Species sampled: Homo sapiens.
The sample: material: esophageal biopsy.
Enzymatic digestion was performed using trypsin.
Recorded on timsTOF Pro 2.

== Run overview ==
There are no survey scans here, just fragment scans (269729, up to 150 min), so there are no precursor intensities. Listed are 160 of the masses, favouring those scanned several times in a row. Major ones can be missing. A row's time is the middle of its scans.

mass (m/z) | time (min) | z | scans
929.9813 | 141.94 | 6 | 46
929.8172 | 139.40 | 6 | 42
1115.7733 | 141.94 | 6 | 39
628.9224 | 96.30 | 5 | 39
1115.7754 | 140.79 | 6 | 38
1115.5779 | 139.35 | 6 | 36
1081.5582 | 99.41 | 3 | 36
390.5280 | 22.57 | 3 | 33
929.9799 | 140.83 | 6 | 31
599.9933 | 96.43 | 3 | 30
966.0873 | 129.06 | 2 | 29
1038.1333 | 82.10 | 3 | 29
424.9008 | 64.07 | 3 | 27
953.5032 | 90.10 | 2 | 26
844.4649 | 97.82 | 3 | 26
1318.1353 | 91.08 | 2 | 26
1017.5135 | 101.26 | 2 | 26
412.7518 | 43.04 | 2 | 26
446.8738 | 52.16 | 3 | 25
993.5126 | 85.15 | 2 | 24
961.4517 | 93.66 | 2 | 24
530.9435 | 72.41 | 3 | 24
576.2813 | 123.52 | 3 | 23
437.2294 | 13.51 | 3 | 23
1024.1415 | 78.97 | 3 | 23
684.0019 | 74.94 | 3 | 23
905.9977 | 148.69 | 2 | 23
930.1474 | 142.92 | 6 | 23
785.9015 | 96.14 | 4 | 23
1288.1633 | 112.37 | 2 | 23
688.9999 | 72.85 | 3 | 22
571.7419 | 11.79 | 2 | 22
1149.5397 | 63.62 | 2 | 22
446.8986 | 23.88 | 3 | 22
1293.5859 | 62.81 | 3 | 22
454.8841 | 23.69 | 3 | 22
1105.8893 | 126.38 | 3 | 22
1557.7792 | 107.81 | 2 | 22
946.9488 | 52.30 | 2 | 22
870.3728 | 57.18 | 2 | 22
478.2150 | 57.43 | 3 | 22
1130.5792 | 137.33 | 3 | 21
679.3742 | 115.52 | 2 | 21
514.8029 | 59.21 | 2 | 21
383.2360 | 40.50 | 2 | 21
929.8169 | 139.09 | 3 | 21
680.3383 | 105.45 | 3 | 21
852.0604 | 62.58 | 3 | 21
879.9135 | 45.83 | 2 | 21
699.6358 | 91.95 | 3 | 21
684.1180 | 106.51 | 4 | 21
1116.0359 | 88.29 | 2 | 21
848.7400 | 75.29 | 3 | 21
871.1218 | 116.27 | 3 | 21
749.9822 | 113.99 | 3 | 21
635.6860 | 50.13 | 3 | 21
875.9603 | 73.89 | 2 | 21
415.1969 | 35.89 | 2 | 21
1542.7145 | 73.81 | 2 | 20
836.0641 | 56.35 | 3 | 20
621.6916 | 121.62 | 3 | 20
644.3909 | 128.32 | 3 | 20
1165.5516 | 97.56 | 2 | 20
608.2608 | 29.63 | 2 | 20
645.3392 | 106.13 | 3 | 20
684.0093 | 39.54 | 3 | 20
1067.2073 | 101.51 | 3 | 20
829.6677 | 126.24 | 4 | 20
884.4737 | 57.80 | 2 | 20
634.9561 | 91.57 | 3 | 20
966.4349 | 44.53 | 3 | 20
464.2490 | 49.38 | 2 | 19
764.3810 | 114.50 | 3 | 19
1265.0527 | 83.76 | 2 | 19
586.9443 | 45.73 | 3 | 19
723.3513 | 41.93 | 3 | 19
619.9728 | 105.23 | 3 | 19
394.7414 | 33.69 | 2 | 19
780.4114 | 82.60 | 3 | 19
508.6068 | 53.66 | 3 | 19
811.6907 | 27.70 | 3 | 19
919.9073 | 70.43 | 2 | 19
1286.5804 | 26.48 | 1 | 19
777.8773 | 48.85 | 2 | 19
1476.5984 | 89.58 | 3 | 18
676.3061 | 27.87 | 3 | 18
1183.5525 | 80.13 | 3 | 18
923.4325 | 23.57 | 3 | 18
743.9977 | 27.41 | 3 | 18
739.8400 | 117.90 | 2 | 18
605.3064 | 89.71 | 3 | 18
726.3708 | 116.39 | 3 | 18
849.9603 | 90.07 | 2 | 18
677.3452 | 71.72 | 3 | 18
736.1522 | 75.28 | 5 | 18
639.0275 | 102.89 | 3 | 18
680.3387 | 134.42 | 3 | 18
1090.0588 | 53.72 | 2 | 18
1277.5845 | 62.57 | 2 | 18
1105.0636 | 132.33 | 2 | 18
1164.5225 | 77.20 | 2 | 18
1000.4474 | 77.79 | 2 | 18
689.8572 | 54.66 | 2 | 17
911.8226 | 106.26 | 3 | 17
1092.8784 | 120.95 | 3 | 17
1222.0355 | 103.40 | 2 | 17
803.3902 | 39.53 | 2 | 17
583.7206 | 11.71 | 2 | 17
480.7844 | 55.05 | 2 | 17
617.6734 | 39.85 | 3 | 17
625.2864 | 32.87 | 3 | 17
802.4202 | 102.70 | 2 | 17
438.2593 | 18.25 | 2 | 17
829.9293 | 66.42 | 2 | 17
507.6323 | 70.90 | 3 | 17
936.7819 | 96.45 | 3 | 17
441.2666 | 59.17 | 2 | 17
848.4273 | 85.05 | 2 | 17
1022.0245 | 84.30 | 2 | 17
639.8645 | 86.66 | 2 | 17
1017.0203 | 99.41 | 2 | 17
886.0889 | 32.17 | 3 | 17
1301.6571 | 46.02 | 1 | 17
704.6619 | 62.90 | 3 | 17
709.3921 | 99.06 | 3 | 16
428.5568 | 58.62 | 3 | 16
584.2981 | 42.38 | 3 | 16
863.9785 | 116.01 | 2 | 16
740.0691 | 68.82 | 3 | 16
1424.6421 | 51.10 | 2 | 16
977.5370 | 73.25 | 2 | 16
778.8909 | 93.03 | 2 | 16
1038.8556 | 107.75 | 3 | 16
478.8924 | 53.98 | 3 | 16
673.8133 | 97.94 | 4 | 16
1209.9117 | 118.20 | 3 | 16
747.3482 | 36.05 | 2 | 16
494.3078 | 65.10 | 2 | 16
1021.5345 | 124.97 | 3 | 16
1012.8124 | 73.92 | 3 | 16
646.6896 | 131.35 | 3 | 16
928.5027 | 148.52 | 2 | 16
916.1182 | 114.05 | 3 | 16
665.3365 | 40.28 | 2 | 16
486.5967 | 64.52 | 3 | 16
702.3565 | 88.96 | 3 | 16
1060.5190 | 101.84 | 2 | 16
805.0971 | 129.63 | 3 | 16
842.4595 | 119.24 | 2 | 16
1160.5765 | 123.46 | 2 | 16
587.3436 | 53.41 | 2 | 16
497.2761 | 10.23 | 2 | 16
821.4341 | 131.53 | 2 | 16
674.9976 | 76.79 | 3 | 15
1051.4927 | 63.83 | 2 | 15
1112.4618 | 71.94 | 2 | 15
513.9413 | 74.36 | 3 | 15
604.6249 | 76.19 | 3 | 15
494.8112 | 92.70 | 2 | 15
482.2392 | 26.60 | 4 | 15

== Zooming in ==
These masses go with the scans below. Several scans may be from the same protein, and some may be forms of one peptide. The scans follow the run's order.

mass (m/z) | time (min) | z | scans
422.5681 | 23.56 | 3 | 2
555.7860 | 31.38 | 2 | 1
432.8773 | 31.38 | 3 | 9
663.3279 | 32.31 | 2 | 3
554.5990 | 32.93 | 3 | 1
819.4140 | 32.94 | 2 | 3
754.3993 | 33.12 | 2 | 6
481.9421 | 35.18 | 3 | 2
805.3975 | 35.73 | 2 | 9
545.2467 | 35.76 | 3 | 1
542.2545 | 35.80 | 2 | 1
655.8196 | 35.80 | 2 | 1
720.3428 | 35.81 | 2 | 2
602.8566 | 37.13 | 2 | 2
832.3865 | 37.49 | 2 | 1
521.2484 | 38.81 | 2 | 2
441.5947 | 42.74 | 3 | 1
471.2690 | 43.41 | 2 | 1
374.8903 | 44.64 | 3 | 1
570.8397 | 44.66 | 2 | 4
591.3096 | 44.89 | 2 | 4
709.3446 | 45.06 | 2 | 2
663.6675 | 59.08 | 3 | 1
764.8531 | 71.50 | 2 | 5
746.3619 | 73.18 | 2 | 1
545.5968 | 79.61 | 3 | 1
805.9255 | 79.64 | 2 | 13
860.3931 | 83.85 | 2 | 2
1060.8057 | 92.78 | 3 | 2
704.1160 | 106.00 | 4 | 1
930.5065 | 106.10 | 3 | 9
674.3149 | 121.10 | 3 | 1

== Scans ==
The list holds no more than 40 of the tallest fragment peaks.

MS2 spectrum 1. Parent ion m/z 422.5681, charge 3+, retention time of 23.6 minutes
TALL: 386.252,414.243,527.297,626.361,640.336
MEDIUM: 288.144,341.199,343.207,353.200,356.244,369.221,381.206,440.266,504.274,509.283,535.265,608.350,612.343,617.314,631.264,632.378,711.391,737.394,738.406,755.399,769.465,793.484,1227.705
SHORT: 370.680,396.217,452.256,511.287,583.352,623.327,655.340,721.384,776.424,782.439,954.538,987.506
Proposed peptide: RVSAPEVSVGHK [high, 99%]
Labelled peaks: 341.199: y3 | 343.207: b3 | 386.252: a4 | 414.243: b4 | 440.266: y4 | 509.283: y5-H2O | 527.297: y5 | 608.350: y6-H2O | 612.343: a6 | 623.327: b6-NH3 | 626.361: y6 | 640.336: b6 | 737.394: y7-H2O | 755.399: y7

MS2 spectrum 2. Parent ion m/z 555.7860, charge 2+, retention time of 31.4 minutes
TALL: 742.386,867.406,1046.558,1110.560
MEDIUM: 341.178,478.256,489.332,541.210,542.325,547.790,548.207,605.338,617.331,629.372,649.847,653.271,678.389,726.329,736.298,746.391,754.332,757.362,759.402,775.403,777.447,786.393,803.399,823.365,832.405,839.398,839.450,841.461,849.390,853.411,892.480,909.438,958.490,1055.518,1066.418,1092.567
Proposed peptide: GPDVHM[Oxidation]TLPK [high, 98%]
Labelled peaks: 605.338: y5 | 653.271: b6 | 726.329: a7 | 736.298: b7-H2O | 742.386: y6 | 754.332: b7 | 841.461: y7 | 849.390: b8-H2O | 867.406: b8 | 1110.560: prec

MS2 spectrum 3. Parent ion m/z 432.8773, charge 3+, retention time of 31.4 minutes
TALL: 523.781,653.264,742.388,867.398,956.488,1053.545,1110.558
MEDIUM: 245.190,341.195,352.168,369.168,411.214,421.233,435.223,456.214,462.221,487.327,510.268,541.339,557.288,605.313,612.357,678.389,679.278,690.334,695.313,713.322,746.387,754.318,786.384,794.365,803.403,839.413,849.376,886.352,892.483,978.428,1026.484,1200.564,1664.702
Proposed peptide: GEGPDVHM[Oxidation]TLPK [very low, 35%]; else none of these [medium, 65%]
Labelled peaks: 421.233: y7(2+) | 678.389: y6-CH4SO | 742.388: y6 | 892.483: y8-CH4SO | 956.488: y8 | 1053.545: y9 | 1110.558: y10

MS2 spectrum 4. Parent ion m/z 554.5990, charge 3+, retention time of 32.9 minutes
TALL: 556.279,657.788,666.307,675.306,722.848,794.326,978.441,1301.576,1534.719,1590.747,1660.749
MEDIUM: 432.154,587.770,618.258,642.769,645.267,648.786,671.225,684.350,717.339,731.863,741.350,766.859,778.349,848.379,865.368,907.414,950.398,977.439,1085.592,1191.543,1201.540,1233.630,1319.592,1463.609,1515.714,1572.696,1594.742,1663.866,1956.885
Proposed peptide: AGAISASGPELQGAGHSK + an aluminium ion in place of three protons (+23.958 Da) (site open) [low, 40%]; else none of these [low, 60%]
Labelled peaks: 556.279: y6 | 666.307: y14-H2O(2+) | 675.306: y14(2+) | 684.350: y7 | 722.848: y15-H2O(2+) | 865.368: b10 | 978.441: b11 | 1191.543: y12 | 1515.714: y16-H2O | 1590.747: y17

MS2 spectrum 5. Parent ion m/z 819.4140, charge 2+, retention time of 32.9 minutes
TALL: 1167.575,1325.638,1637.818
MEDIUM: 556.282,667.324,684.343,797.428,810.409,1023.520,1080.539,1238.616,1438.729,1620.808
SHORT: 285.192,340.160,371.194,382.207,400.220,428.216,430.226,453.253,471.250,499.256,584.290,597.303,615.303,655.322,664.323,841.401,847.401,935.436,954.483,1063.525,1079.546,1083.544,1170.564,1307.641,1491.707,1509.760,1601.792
Proposed peptide: AGAISASGPELQGAGHSK [high, 99%]
Labelled peaks: 371.194: int(ELQ) | 382.207: b5-H2O | 400.220: b5 | 428.216: int(ELQG) | 453.253: b6-H2O | 471.250: b6 | 499.256: y5 | 556.282: y6 | 584.290: y12(2+) | 597.303: b8-H2O | 615.303: b8 | 667.324: y7-NH3 | 684.343: y7 | 797.428: y8 | 810.409: prec-H2O(2+) | 841.401: b10 | 954.483: b11 | 1023.520: y10 | 1063.525: y11-NH3 | 1080.539: y11 | 1167.575: y12 | 1238.616: y13 | 1307.641: y14-H2O | 1325.638: y14 | 1438.729: y15 | 1491.707: b17 | 1509.760: y16 | 1637.818: prec

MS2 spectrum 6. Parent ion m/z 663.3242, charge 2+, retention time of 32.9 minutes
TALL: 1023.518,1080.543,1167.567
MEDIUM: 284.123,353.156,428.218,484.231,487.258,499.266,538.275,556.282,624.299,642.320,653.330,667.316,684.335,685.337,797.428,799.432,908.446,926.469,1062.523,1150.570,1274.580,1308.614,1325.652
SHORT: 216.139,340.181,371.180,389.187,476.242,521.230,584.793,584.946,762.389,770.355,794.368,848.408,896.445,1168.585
Against scan 5, the neutral mass is about 312.18 Da lighter. The peaks in common include scan 5's y5, y6, y7, y8, y10, y11 and y12.
Proposed peptide: SASGPELQGAGHSK [high, 99%]
Labelled peaks: 284.123: int(GPE) | 353.156: int(AGHS) | 428.218: y4 | 499.266: y5 | 538.275: y6-H2O | 556.282: y6 | 624.299: b7-H2O | 642.320: b7 | 667.316: y7-NH3 | 684.335: y7 | 770.355: b8 | 797.428: y8 | 908.446: y9-H2O | 926.469: y9 | 1023.518: y10 | 1062.523: y11-H2O | 1080.543: y11 | 1150.570: y12-NH3 | 1167.567: y12

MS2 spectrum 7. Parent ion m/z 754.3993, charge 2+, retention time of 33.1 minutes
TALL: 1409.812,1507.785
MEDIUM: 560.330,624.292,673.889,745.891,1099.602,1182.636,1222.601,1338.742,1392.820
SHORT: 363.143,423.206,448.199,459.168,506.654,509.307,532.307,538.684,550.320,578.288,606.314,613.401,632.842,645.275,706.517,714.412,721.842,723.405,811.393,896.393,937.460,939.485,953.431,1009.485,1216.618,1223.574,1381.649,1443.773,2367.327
Proposed peptide: no confident match

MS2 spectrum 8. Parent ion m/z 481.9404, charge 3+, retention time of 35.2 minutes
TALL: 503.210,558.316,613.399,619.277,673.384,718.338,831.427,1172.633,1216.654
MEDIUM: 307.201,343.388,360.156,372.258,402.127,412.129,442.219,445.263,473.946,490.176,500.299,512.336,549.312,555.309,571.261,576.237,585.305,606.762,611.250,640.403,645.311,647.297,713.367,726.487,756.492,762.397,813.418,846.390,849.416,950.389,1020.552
Proposed peptide: VKTPEM[Dioxidation]IIQKPK [fairly high, 90%]
Labelled peaks: 307.201: y5(2+) | 372.258: y3 | 445.263: y7(2+) | 503.210: int(PEM[Dioxidation]I) | 549.312: y9-H2O(2+) | 555.309: b5 | 558.316: y9(2+) | 613.399: y5 | 718.338: b6 | 726.487: y6 | 813.418: b7-H2O | 831.427: b7 | 1216.654: y10

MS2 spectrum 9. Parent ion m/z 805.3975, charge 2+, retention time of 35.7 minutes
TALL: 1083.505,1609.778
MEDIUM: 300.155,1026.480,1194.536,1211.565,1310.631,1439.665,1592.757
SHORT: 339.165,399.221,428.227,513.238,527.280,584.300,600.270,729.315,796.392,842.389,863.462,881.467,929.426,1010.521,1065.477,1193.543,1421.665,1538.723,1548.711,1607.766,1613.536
Proposed peptide: AVEVQGPSLESGDHGK [high, 99%]
Labelled peaks: 300.155: b3 | 399.221: b4 | 513.238: y5 | 527.280: b5 | 584.300: b6 | 600.270: y6 | 729.315: y7 | 796.392: prec-H2O(2+) | 842.389: y8 | 863.462: b9-H2O | 881.467: b9 | 929.426: y9 | 1010.521: b10 | 1026.480: y10 | 1083.505: y11 | 1193.543: y12-H2O | 1194.536: y12-NH3 | 1211.565: y12 | 1310.631: y13 | 1421.665: y14-H2O | 1439.665: y14 | 1538.723: y15 | 1609.778: prec

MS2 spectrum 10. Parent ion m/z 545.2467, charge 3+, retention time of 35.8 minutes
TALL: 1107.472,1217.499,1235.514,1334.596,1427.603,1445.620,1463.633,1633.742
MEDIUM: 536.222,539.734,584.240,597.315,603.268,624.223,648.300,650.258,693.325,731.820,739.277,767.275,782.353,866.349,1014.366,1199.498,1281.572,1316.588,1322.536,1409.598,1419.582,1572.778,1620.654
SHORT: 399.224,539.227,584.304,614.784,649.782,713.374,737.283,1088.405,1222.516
Proposed peptide: AVEVQGPSLESGDHGK plus an aluminium ion in place of three protons (+23.958 Da), site not determined [low, 40%]; else none of these [low, 60%]
Labelled peaks: 399.224: b4 | 584.304: b6 | 624.223: y6 | 866.349: y8 | 1107.472: y11 | 1217.499: y12-H2O | 1235.514: y12 | 1316.588: y13-H2O | 1334.596: y13 | 1445.620: y14-H2O | 1463.633: y14 | 1633.742: prec

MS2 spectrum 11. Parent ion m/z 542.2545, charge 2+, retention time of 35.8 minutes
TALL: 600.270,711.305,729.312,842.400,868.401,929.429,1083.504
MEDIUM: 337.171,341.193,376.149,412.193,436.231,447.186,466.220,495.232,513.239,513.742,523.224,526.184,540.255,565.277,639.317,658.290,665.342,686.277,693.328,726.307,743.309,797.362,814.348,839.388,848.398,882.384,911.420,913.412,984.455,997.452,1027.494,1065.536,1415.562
Against scan 9, this peptide measures about 526.29 Da lighter. Recurring here: that scan's y5, y6, y7, y8 and y9.
Proposed peptide: GPSLESGDHGK [high, 99%]
Labelled peaks: 341.193: y3 | 466.220: b5-H2O | 495.232: y5-H2O | 513.239: y5 | 513.742: y10(2+) | 600.270: y6 | 711.305: y7-H2O | 729.312: y7 | 743.309: b8 | 842.400: y8 | 911.420: y9-H2O | 929.429: y9 | 1083.504: prec

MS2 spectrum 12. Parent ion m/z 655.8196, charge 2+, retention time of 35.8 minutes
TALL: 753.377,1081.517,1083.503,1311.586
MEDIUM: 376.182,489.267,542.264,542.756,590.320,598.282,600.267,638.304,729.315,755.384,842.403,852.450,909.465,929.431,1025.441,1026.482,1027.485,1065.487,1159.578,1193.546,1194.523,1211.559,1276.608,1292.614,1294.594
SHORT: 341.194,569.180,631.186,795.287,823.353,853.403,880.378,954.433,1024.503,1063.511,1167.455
Relative to scan 11, this peptide measures about 227.13 Da heavier. The peaks in common include scan 11's y3, y6, y7, y8 and y9.
Proposed peptide: VQGPSLESGDHGK [high, 99%]
Labelled peaks: 341.194: y3 | 542.264: y11(2+) | 600.267: y6 | 729.315: y7 | 842.403: y8 | 929.431: y9 | 1026.482: y10 | 1027.485: y10 iso1 | 1065.487: y11-H2O | 1083.503: y11 | 1193.546: y12-H2O | 1194.523: y12-NH3 | 1211.559: y12

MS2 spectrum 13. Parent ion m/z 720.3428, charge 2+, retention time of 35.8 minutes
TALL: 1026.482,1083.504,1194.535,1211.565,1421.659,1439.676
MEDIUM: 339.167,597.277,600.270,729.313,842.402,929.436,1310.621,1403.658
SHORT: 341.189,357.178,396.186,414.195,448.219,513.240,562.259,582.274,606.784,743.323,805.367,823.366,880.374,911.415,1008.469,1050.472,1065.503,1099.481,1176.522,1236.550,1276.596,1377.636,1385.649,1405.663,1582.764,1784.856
Against scan 12, this peptide measures about 129.05 Da heavier. Recurring here: that scan's y3, y6, y7, y8, y9, y10, y11 and y12.
Proposed peptide: EVQGPSLESGDHGK [high, 99%]
Labelled peaks: 339.167: b3-H2O | 341.189: y3 | 357.178: b3 | 396.186: b4-H2O | 414.195: b4 | 513.240: y5 | 582.274: y6-H2O | 597.277: y12-H2O(2+) | 600.270: y6 | 729.313: y7 | 842.402: y8 | 911.415: y9-H2O | 929.436: y9 | 1008.469: y10-H2O | 1026.482: y10 | 1065.503: y11-H2O | 1083.504: y11 | 1099.481: b11 | 1194.535: y12-NH3 | 1211.565: y12 | 1236.550: b12 | 1310.621: y13 | 1439.676: prec

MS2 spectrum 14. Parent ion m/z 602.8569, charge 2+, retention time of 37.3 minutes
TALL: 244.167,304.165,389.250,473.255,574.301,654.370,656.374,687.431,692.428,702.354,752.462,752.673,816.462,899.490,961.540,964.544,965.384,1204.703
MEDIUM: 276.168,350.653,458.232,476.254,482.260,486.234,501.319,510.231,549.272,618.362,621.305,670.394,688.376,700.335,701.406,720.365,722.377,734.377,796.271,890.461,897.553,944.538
Proposed peptide: IKFPTM[Oxidation]KVPK [fairly high, 90%]
Labelled peaks: 244.167: y2 | 389.250: b3 | 473.255: y8-H2O(2+) | 482.260: y8(2+) | 618.362: y5 | 701.406: y6-H2O | 734.377: b6 | 752.462: y7-CH4SO | 816.462: y7 | 897.553: b8-CH4SO | 944.538: b8-NH3 | 961.540: b8 | 1204.703: prec

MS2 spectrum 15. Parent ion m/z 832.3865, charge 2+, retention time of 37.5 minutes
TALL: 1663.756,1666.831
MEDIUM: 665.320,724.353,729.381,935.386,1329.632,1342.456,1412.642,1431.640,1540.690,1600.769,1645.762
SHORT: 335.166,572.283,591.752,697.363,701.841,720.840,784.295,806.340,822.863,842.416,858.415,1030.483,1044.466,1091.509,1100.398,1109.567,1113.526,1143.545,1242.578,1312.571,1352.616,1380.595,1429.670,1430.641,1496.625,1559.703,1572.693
Proposed peptide: LKSEDGVEGDLGETQS [fairly high, 85%]; else none of these [very low, 15%]
Labelled peaks: 572.283: b11(2+) | 665.320: b13(2+) | 729.381: b7 | 806.340: y8 | 858.415: b8 | 935.386: y9 | 1030.483: b10 | 1143.545: b11 | 1312.571: b13-NH3 | 1329.632: b13 | 1412.642: b14-H2O | 1430.641: b14 | 1431.640: b14 iso1 | 1540.690: b15-H2O | 1663.756: prec

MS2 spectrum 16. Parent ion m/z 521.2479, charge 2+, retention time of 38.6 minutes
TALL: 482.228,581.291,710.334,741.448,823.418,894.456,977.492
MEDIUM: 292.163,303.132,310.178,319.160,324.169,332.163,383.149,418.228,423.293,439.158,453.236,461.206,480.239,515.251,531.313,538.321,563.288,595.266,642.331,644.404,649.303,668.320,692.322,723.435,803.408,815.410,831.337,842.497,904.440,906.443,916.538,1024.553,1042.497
Proposed peptide: M[Oxidation]ALEVGDYK [high, 99%]
Labelled peaks: 292.163: y2-H2O | 310.178: y2 | 332.163: b3 | 461.206: b4 | 482.228: y4 | 581.291: y5 | 668.320: b7-CH4SO | 692.322: y6-H2O | 710.334: y6 | 823.418: y7 | 894.456: y8

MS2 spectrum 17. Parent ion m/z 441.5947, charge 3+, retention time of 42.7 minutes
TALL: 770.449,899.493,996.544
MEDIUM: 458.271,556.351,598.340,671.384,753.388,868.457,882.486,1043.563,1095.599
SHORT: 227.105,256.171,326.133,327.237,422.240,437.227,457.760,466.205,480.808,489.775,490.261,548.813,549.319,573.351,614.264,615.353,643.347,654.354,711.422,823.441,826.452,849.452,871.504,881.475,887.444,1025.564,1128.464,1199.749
Proposed peptide: VKVPEVDVRGPK [high, 99%]
Labelled peaks: 327.237: b3 | 489.775: y9-H2O(2+) | 490.261: y9-NH3(2+) | 556.351: y5 | 654.354: y6-NH3 | 671.384: y6 | 770.449: y7 | 881.475: y8-H2O | 899.493: y8 | 996.544: y9 | 1095.599: y10

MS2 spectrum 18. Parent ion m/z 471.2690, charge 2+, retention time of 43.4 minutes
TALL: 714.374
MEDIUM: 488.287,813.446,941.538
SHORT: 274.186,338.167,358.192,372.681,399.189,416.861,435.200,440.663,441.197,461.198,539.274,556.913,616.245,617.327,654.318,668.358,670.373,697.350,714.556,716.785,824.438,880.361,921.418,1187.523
Proposed peptide: KVPEVDVR [high, 99%]
Labelled peaks: 274.186: y2 | 441.197: int(PEVD) | 488.287: y4 | 617.327: y5 | 668.358: b6 | 697.350: y6-NH3 | 714.374: y6 | 813.446: y7 | 941.538: prec

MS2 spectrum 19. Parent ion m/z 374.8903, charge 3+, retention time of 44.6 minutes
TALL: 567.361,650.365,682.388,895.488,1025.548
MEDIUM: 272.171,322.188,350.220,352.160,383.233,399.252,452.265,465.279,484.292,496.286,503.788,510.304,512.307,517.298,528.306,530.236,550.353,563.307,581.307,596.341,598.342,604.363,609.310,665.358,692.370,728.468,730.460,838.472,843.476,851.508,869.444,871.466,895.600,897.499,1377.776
Proposed peptide: VKGGVDVT[Dehydrated]LPR [medium, 80%]; else none of these [very low, 20%]
Labelled peaks: 272.171: y2 | 503.788: y10-NH3(2+) | 512.307: y10(2+) | 567.361: y5 | 665.358: y6-NH3 | 682.388: y6 | 838.472: y8 | 851.508: b9 | 895.488: y9

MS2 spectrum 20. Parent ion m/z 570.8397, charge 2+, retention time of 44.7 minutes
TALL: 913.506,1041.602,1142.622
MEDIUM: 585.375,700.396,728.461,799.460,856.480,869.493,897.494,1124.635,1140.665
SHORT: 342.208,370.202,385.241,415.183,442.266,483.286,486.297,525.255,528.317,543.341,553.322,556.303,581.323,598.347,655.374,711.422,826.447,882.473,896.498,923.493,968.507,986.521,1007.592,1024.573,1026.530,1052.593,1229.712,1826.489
Proposed peptide: VKGGVDVTLPR [high, 99%]
Labelled peaks: 342.208: b4 | 370.202: b8-NH3(2+) | 486.297: y4 | 556.303: b6 | 585.375: y5 | 655.374: b7 | 700.396: y6 | 799.460: y7 | 856.480: y8 | 869.493: b9 | 896.498: y9-NH3 | 913.506: y9 | 1024.573: y10-NH3 | 1041.602: y10 | 1140.665: prec

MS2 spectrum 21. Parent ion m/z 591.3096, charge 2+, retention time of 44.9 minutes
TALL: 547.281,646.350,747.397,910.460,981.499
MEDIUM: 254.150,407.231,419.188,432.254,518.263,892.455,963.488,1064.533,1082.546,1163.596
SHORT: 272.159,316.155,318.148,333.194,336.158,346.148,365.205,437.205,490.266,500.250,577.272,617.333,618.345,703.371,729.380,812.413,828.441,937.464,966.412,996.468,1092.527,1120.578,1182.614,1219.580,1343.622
Proposed peptide: VTAYTVDVTGR [high, 99%]
Labelled peaks: 254.150: b3-H2O | 272.159: b3 | 432.254: y4 | 437.205: int(TAYT) | 518.263: b5-H2O | 547.281: y5 | 617.333: b6-H2O | 646.350: y6 | 729.380: y7-H2O | 747.397: y7 | 892.455: y8-H2O | 910.460: y8 | 963.488: y9-H2O | 981.499: y9 | 1064.533: y10-H2O | 1082.546: y10

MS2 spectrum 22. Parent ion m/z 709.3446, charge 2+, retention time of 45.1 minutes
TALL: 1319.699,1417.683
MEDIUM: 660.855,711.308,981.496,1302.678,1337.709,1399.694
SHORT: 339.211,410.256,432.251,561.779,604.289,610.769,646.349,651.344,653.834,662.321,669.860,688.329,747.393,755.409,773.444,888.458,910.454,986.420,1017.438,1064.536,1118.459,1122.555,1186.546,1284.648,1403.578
Against scan 21, this peptide measures about 236.07 Da heavier. The peaks in common include scan 21's y4, y6, y7, y8 and y9.
Proposed peptide: RVT[Phospho]AYTVDVTGR [fairly high, 90%]
Labelled peaks: 339.211: b3-H3PO4 | 410.256: b4-H3PO4 | 432.251: y4 | 646.349: y6 | 747.393: y7 | 773.444: b7-H3PO4 | 888.458: b8-H3PO4 | 910.454: y8 | 981.496: y9 | 986.420: b8 | 1064.536: y10-H3PO4 | 1186.546: b10

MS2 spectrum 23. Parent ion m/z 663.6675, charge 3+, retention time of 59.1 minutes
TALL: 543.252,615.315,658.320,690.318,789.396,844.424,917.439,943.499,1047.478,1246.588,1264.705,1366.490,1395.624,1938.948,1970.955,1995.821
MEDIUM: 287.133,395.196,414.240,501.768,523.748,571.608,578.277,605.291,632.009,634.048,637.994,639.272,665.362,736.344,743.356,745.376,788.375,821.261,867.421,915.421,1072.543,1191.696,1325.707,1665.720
Proposed peptide: RDDGVFVQEVTQNSPAAR [high, 99%]
Labelled peaks: 395.196: b7(2+) | 414.240: y4 | 523.748: b9(2+) | 543.252: b5 | 615.315: y6 | 690.318: b6 | 736.344: b13-NH3(2+) | 788.375: b14(2+) | 789.396: b7 | 844.424: y8 | 917.439: b8 | 943.499: y9 | 1072.543: y10 | 1246.588: b11

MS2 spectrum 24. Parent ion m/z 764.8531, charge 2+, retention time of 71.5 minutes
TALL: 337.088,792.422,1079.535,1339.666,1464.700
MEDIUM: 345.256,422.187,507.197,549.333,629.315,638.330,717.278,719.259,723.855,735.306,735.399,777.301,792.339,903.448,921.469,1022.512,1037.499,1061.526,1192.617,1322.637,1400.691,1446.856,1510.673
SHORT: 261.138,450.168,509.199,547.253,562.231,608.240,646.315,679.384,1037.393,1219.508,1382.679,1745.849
Proposed peptide: [Acetyl]-M[Oxidation]M[Oxidation]LGTEGGEGFVVK [high, 99%]
Labelled peaks: 337.088: b2 | 345.256: y3 | 450.168: b3 | 507.197: b4 | 549.333: y5 | 608.240: b5 | 735.399: y7 | 792.422: y8 | 903.448: y9-H2O | 921.469: y9 | 1022.512: y10 | 1037.393: b10 | 1061.526: y11-H2O | 1079.535: y11 | 1192.617: y12 | 1322.637: y13-NH3 | 1339.666: y13

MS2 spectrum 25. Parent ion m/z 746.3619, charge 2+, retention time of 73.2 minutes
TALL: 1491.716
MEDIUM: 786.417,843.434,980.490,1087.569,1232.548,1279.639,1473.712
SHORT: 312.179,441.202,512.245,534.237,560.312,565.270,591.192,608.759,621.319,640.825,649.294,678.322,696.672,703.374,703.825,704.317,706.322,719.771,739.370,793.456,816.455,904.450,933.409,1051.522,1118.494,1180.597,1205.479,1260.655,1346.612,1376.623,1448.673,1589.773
Proposed peptide: PDVEAHGPEWNLK [high, 99%]
Labelled peaks: 441.202: b4 | 512.245: b5 | 560.312: y4 | 649.294: b6 | 678.322: a7 | 706.322: b7 | 786.417: y6 | 843.434: y7 | 980.490: y8 | 1051.522: y9 | 1118.494: b10 | 1180.597: y10 | 1232.548: b11 | 1279.639: y11

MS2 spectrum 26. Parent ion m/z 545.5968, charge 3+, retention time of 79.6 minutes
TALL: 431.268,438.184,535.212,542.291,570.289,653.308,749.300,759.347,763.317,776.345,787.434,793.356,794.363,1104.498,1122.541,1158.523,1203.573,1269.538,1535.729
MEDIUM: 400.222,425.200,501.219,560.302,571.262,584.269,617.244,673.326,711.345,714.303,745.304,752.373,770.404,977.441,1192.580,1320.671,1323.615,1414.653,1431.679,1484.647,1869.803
Proposed peptide: VNVEAPDVNLEGLGGK, carrying an aluminium ion in place of three protons (+23.958 Da) at an undetermined site [fairly high, 90%]
Labelled peaks: 425.200: b4-NH3 | 431.268: y5 | 542.291: y6-H2O | 560.302: y6 | 653.308: y13-NH3(2+) | 711.345: y14(2+) | 749.300: b7 | 770.404: y8-NH3 | 787.434: y8 | 1122.541: y11 | 1414.653: b14-NH3 | 1431.679: b14 | 1535.729: y15

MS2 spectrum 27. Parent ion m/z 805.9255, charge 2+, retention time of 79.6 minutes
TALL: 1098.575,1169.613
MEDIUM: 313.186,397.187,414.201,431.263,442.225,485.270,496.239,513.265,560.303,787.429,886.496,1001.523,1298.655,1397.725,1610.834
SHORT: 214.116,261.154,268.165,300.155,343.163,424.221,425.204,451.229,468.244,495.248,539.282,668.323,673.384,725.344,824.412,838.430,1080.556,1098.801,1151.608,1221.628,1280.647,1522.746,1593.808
Compared with scan 26, this peptide measures about 23.93 Da lighter. Shared peaks include scan 26's y5, y6 and y8.
Proposed peptide: VNVEAPDVNLEGLGGK [high, 99%]
Labelled peaks: 214.116: b2 | 261.154: y3 | 300.155: int(VEA) | 313.186: b3 | 343.163: int(NVE) | 424.221: b4-H2O | 425.204: b4-NH3 | 431.263: y5 | 442.225: b4 | 485.270: a5 | 496.239: b5-NH3 | 513.265: b5 | 539.282: int(PDVNL) | 560.303: y6 | 668.323: int(PDVNLE) | 673.384: y7 | 725.344: b7 | 787.429: y8 | 824.412: b8 | 886.496: y9 | 1001.523: y10 | 1080.556: y11-H2O | 1098.575: y11 | 1151.608: y12-H2O | 1169.613: y12 | 1280.647: y13-H2O | 1298.655: y13 | 1397.725: y14 | 1610.834: prec

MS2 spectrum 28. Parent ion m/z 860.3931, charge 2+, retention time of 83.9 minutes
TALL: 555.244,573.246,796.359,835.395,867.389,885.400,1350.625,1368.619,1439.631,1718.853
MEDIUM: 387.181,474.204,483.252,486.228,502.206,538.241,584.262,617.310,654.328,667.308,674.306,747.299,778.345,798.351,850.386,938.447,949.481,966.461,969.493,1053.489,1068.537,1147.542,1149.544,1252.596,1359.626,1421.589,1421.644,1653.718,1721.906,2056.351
Proposed peptide: VTDADAPNTPAWEAVY [fairly high, 90%]
Labelled peaks: 387.181: b4 | 502.206: b5 | 555.244: b6-H2O | 573.246: b6 | 667.308: y5 | 835.395: y7 | 867.389: b9-H2O | 885.400: b9 | 1053.489: b11 | 1147.542: y10 | 1368.619: b13 | 1421.644: b14-H2O | 1439.631: b14

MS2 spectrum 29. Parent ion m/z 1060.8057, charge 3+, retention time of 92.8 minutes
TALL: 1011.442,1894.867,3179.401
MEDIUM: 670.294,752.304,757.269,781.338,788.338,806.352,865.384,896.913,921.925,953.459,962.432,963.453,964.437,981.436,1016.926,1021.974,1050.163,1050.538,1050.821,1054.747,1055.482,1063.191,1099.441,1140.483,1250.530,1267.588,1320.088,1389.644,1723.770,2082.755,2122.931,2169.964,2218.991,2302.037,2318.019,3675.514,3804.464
Proposed peptide: VEVSEDFGVGQEITSYTAQEPDTFM[Oxidation]EQK [fairly high, 90%]
Labelled peaks: 670.294: y11(2+) | 781.338: y6-H2O | 788.338: b7-H2O | 806.352: b7 | 962.432: b9 | 1011.442: y8 | 1140.483: y9 | 1250.530: y10-H2O | 1389.644: b13 | 1723.770: b16-NH3 | 1894.867: b18-H2O | 2169.964: b20 | 2218.991: y19 | 2318.019: y20

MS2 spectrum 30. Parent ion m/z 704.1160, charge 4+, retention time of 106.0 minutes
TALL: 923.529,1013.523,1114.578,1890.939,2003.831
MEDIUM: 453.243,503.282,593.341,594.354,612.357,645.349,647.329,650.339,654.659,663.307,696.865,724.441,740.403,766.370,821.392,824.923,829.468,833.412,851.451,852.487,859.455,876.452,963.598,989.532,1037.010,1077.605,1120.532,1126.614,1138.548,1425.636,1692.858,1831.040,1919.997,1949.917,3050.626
Proposed peptide: GGKPGLTIQAPQLEVSVPSANIEGLEGK, carrying an aluminium ion in place of three protons (+23.958 Da) at an undetermined site [low, 40%]; else none of these [low, 60%]
Labelled peaks: 503.282: y5 | 593.341: b7-H2O | 724.441: b8 | 833.412: y16(2+) | 852.487: b9 | 859.455: y8 | 923.529: b10 | 1037.010: y20-NH3(2+) | 1114.578: y11 | 1890.939: y18

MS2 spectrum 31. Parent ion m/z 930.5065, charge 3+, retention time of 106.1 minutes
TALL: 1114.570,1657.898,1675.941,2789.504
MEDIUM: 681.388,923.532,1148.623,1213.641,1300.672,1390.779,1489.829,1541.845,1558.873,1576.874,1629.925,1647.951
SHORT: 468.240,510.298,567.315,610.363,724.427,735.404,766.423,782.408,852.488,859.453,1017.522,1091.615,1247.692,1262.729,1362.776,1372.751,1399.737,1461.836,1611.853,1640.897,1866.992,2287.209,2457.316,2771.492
Proposed peptide: GGKPGLTIQAPQLEVSVPSANIEGLEGK [fairly high, 90%]
Labelled peaks: 510.298: b6 | 567.315: int(PQLEV) | 724.427: b8 | 852.488: b9 | 859.453: y8 | 923.532: b10 | 1017.522: y10 | 1114.570: y11 | 1148.623: b12 | 1213.641: y12 | 1300.672: y13 | 1362.776: a14 | 1372.751: b14-H2O | 1390.779: b14 | 1399.737: y14 | 1461.836: a15 | 1489.829: b15 | 1558.873: b16-H2O | 1576.874: b16 | 1657.898: b17-H2O | 1675.941: b17 | 1866.992: y18 | 2287.209: b23 | 2457.316: b25 | 2789.504: prec

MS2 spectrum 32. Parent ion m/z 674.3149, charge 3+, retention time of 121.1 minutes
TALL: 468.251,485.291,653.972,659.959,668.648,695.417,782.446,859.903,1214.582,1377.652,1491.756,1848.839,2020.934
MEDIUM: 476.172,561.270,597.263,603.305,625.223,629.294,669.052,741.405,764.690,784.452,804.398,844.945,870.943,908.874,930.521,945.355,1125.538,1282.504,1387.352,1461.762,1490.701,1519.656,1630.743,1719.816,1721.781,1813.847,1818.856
Proposed peptide: no confident match

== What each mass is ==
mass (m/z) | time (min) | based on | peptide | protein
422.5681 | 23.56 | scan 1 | RVSAPEVSVGHK | AHNAK
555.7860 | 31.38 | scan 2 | GPDVHM[Oxidation]TLPK | AHNAK
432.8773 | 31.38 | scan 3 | GEGPDVHM[Oxidation]TLPK (only a guess) | AHNAK, if the peptide is right
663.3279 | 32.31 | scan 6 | SASGPELQGAGHSK | AHNAK
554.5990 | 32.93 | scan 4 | AGAISASGPELQGAGHSK with an aluminium ion in place of three protons (+23.958 Da); the site is not settled (only a guess) | AHNAK, if the peptide is right
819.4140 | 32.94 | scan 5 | AGAISASGPELQGAGHSK | AHNAK
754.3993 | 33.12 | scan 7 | unknown | -
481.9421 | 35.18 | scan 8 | VKTPEM[Dioxidation]IIQKPK | AHNAK
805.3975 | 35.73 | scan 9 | AVEVQGPSLESGDHGK | AHNAK
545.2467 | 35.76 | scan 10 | AVEVQGPSLESGDHGK with an aluminium ion in place of three protons (+23.958 Da); the site is not settled (only a guess) | AHNAK, if the peptide is right
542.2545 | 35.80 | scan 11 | GPSLESGDHGK | AHNAK
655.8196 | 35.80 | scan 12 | VQGPSLESGDHGK | AHNAK
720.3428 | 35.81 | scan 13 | EVQGPSLESGDHGK | AHNAK
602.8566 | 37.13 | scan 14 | IKFPTM[Oxidation]KVPK | AHNAK
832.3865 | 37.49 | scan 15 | LKSEDGVEGDLGETQS | AHNAK
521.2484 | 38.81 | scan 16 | M[Oxidation]ALEVGDYK | CDH1
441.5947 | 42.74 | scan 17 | VKVPEVDVRGPK | AHNAK
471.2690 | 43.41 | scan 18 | KVPEVDVR | AHNAK
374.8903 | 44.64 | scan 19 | VKGGVDVT[Dehydrated]LPR (uncertain) | AHNAK, if the peptide is right
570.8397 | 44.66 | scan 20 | VKGGVDVTLPR | AHNAK
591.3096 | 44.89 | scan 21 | VTAYTVDVTGR | AHNAK
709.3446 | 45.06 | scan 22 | RVT[Phospho]AYTVDVTGR | AHNAK
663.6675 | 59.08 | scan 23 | RDDGVFVQEVTQNSPAAR | AHNAK
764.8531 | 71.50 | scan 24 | [Acetyl]-M[Oxidation]M[Oxidation]LGTEGGEGFVVK | HNRNPH1
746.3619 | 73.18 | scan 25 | PDVEAHGPEWNLK | AHNAK
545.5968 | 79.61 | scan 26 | VNVEAPDVNLEGLGGK + an aluminium ion in place of three protons (+23.958 Da) (site open) | AHNAK
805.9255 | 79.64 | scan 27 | VNVEAPDVNLEGLGGK | AHNAK
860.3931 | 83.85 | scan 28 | VTDADAPNTPAWEAVY | CDH1
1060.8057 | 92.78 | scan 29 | VEVSEDFGVGQEITSYTAQEPDTFM[Oxidation]EQK | CDH1
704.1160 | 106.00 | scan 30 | GGKPGLTIQAPQLEVSVPSANIEGLEGK with an aluminium ion in place of three protons (+23.958 Da) (unlocalised) (only a guess) | AHNAK, if the peptide is right
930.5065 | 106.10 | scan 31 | GGKPGLTIQAPQLEVSVPSANIEGLEGK | AHNAK
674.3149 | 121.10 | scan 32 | unknown | -

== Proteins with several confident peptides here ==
- Scans 1, 2, 5, 6, 8, 9, 11, 12, 13, 14, 15, 17, 18, 20, 21, 22, 23, 25, 26, 27 and 31: 20 peptides of Neuroblast differentiation-associated protein AHNAK (AHNAK, Q09666). These scans cover residues 28-45, 133-148, 156-167, 226-243, 288-313, 330-369, 488-499, 583-593, 598-609, 615-627, 645-654 and 664-679 of its 5890 residues. Scans 3, 4, 10, 19 and 30 may belong here too.
- Scans 16, 28 and 29: 3 peptides of Cadherin-1 (CDH1, P12830). These scans cover residues 398-413, 493-520 and 656-664 of its 882 residues.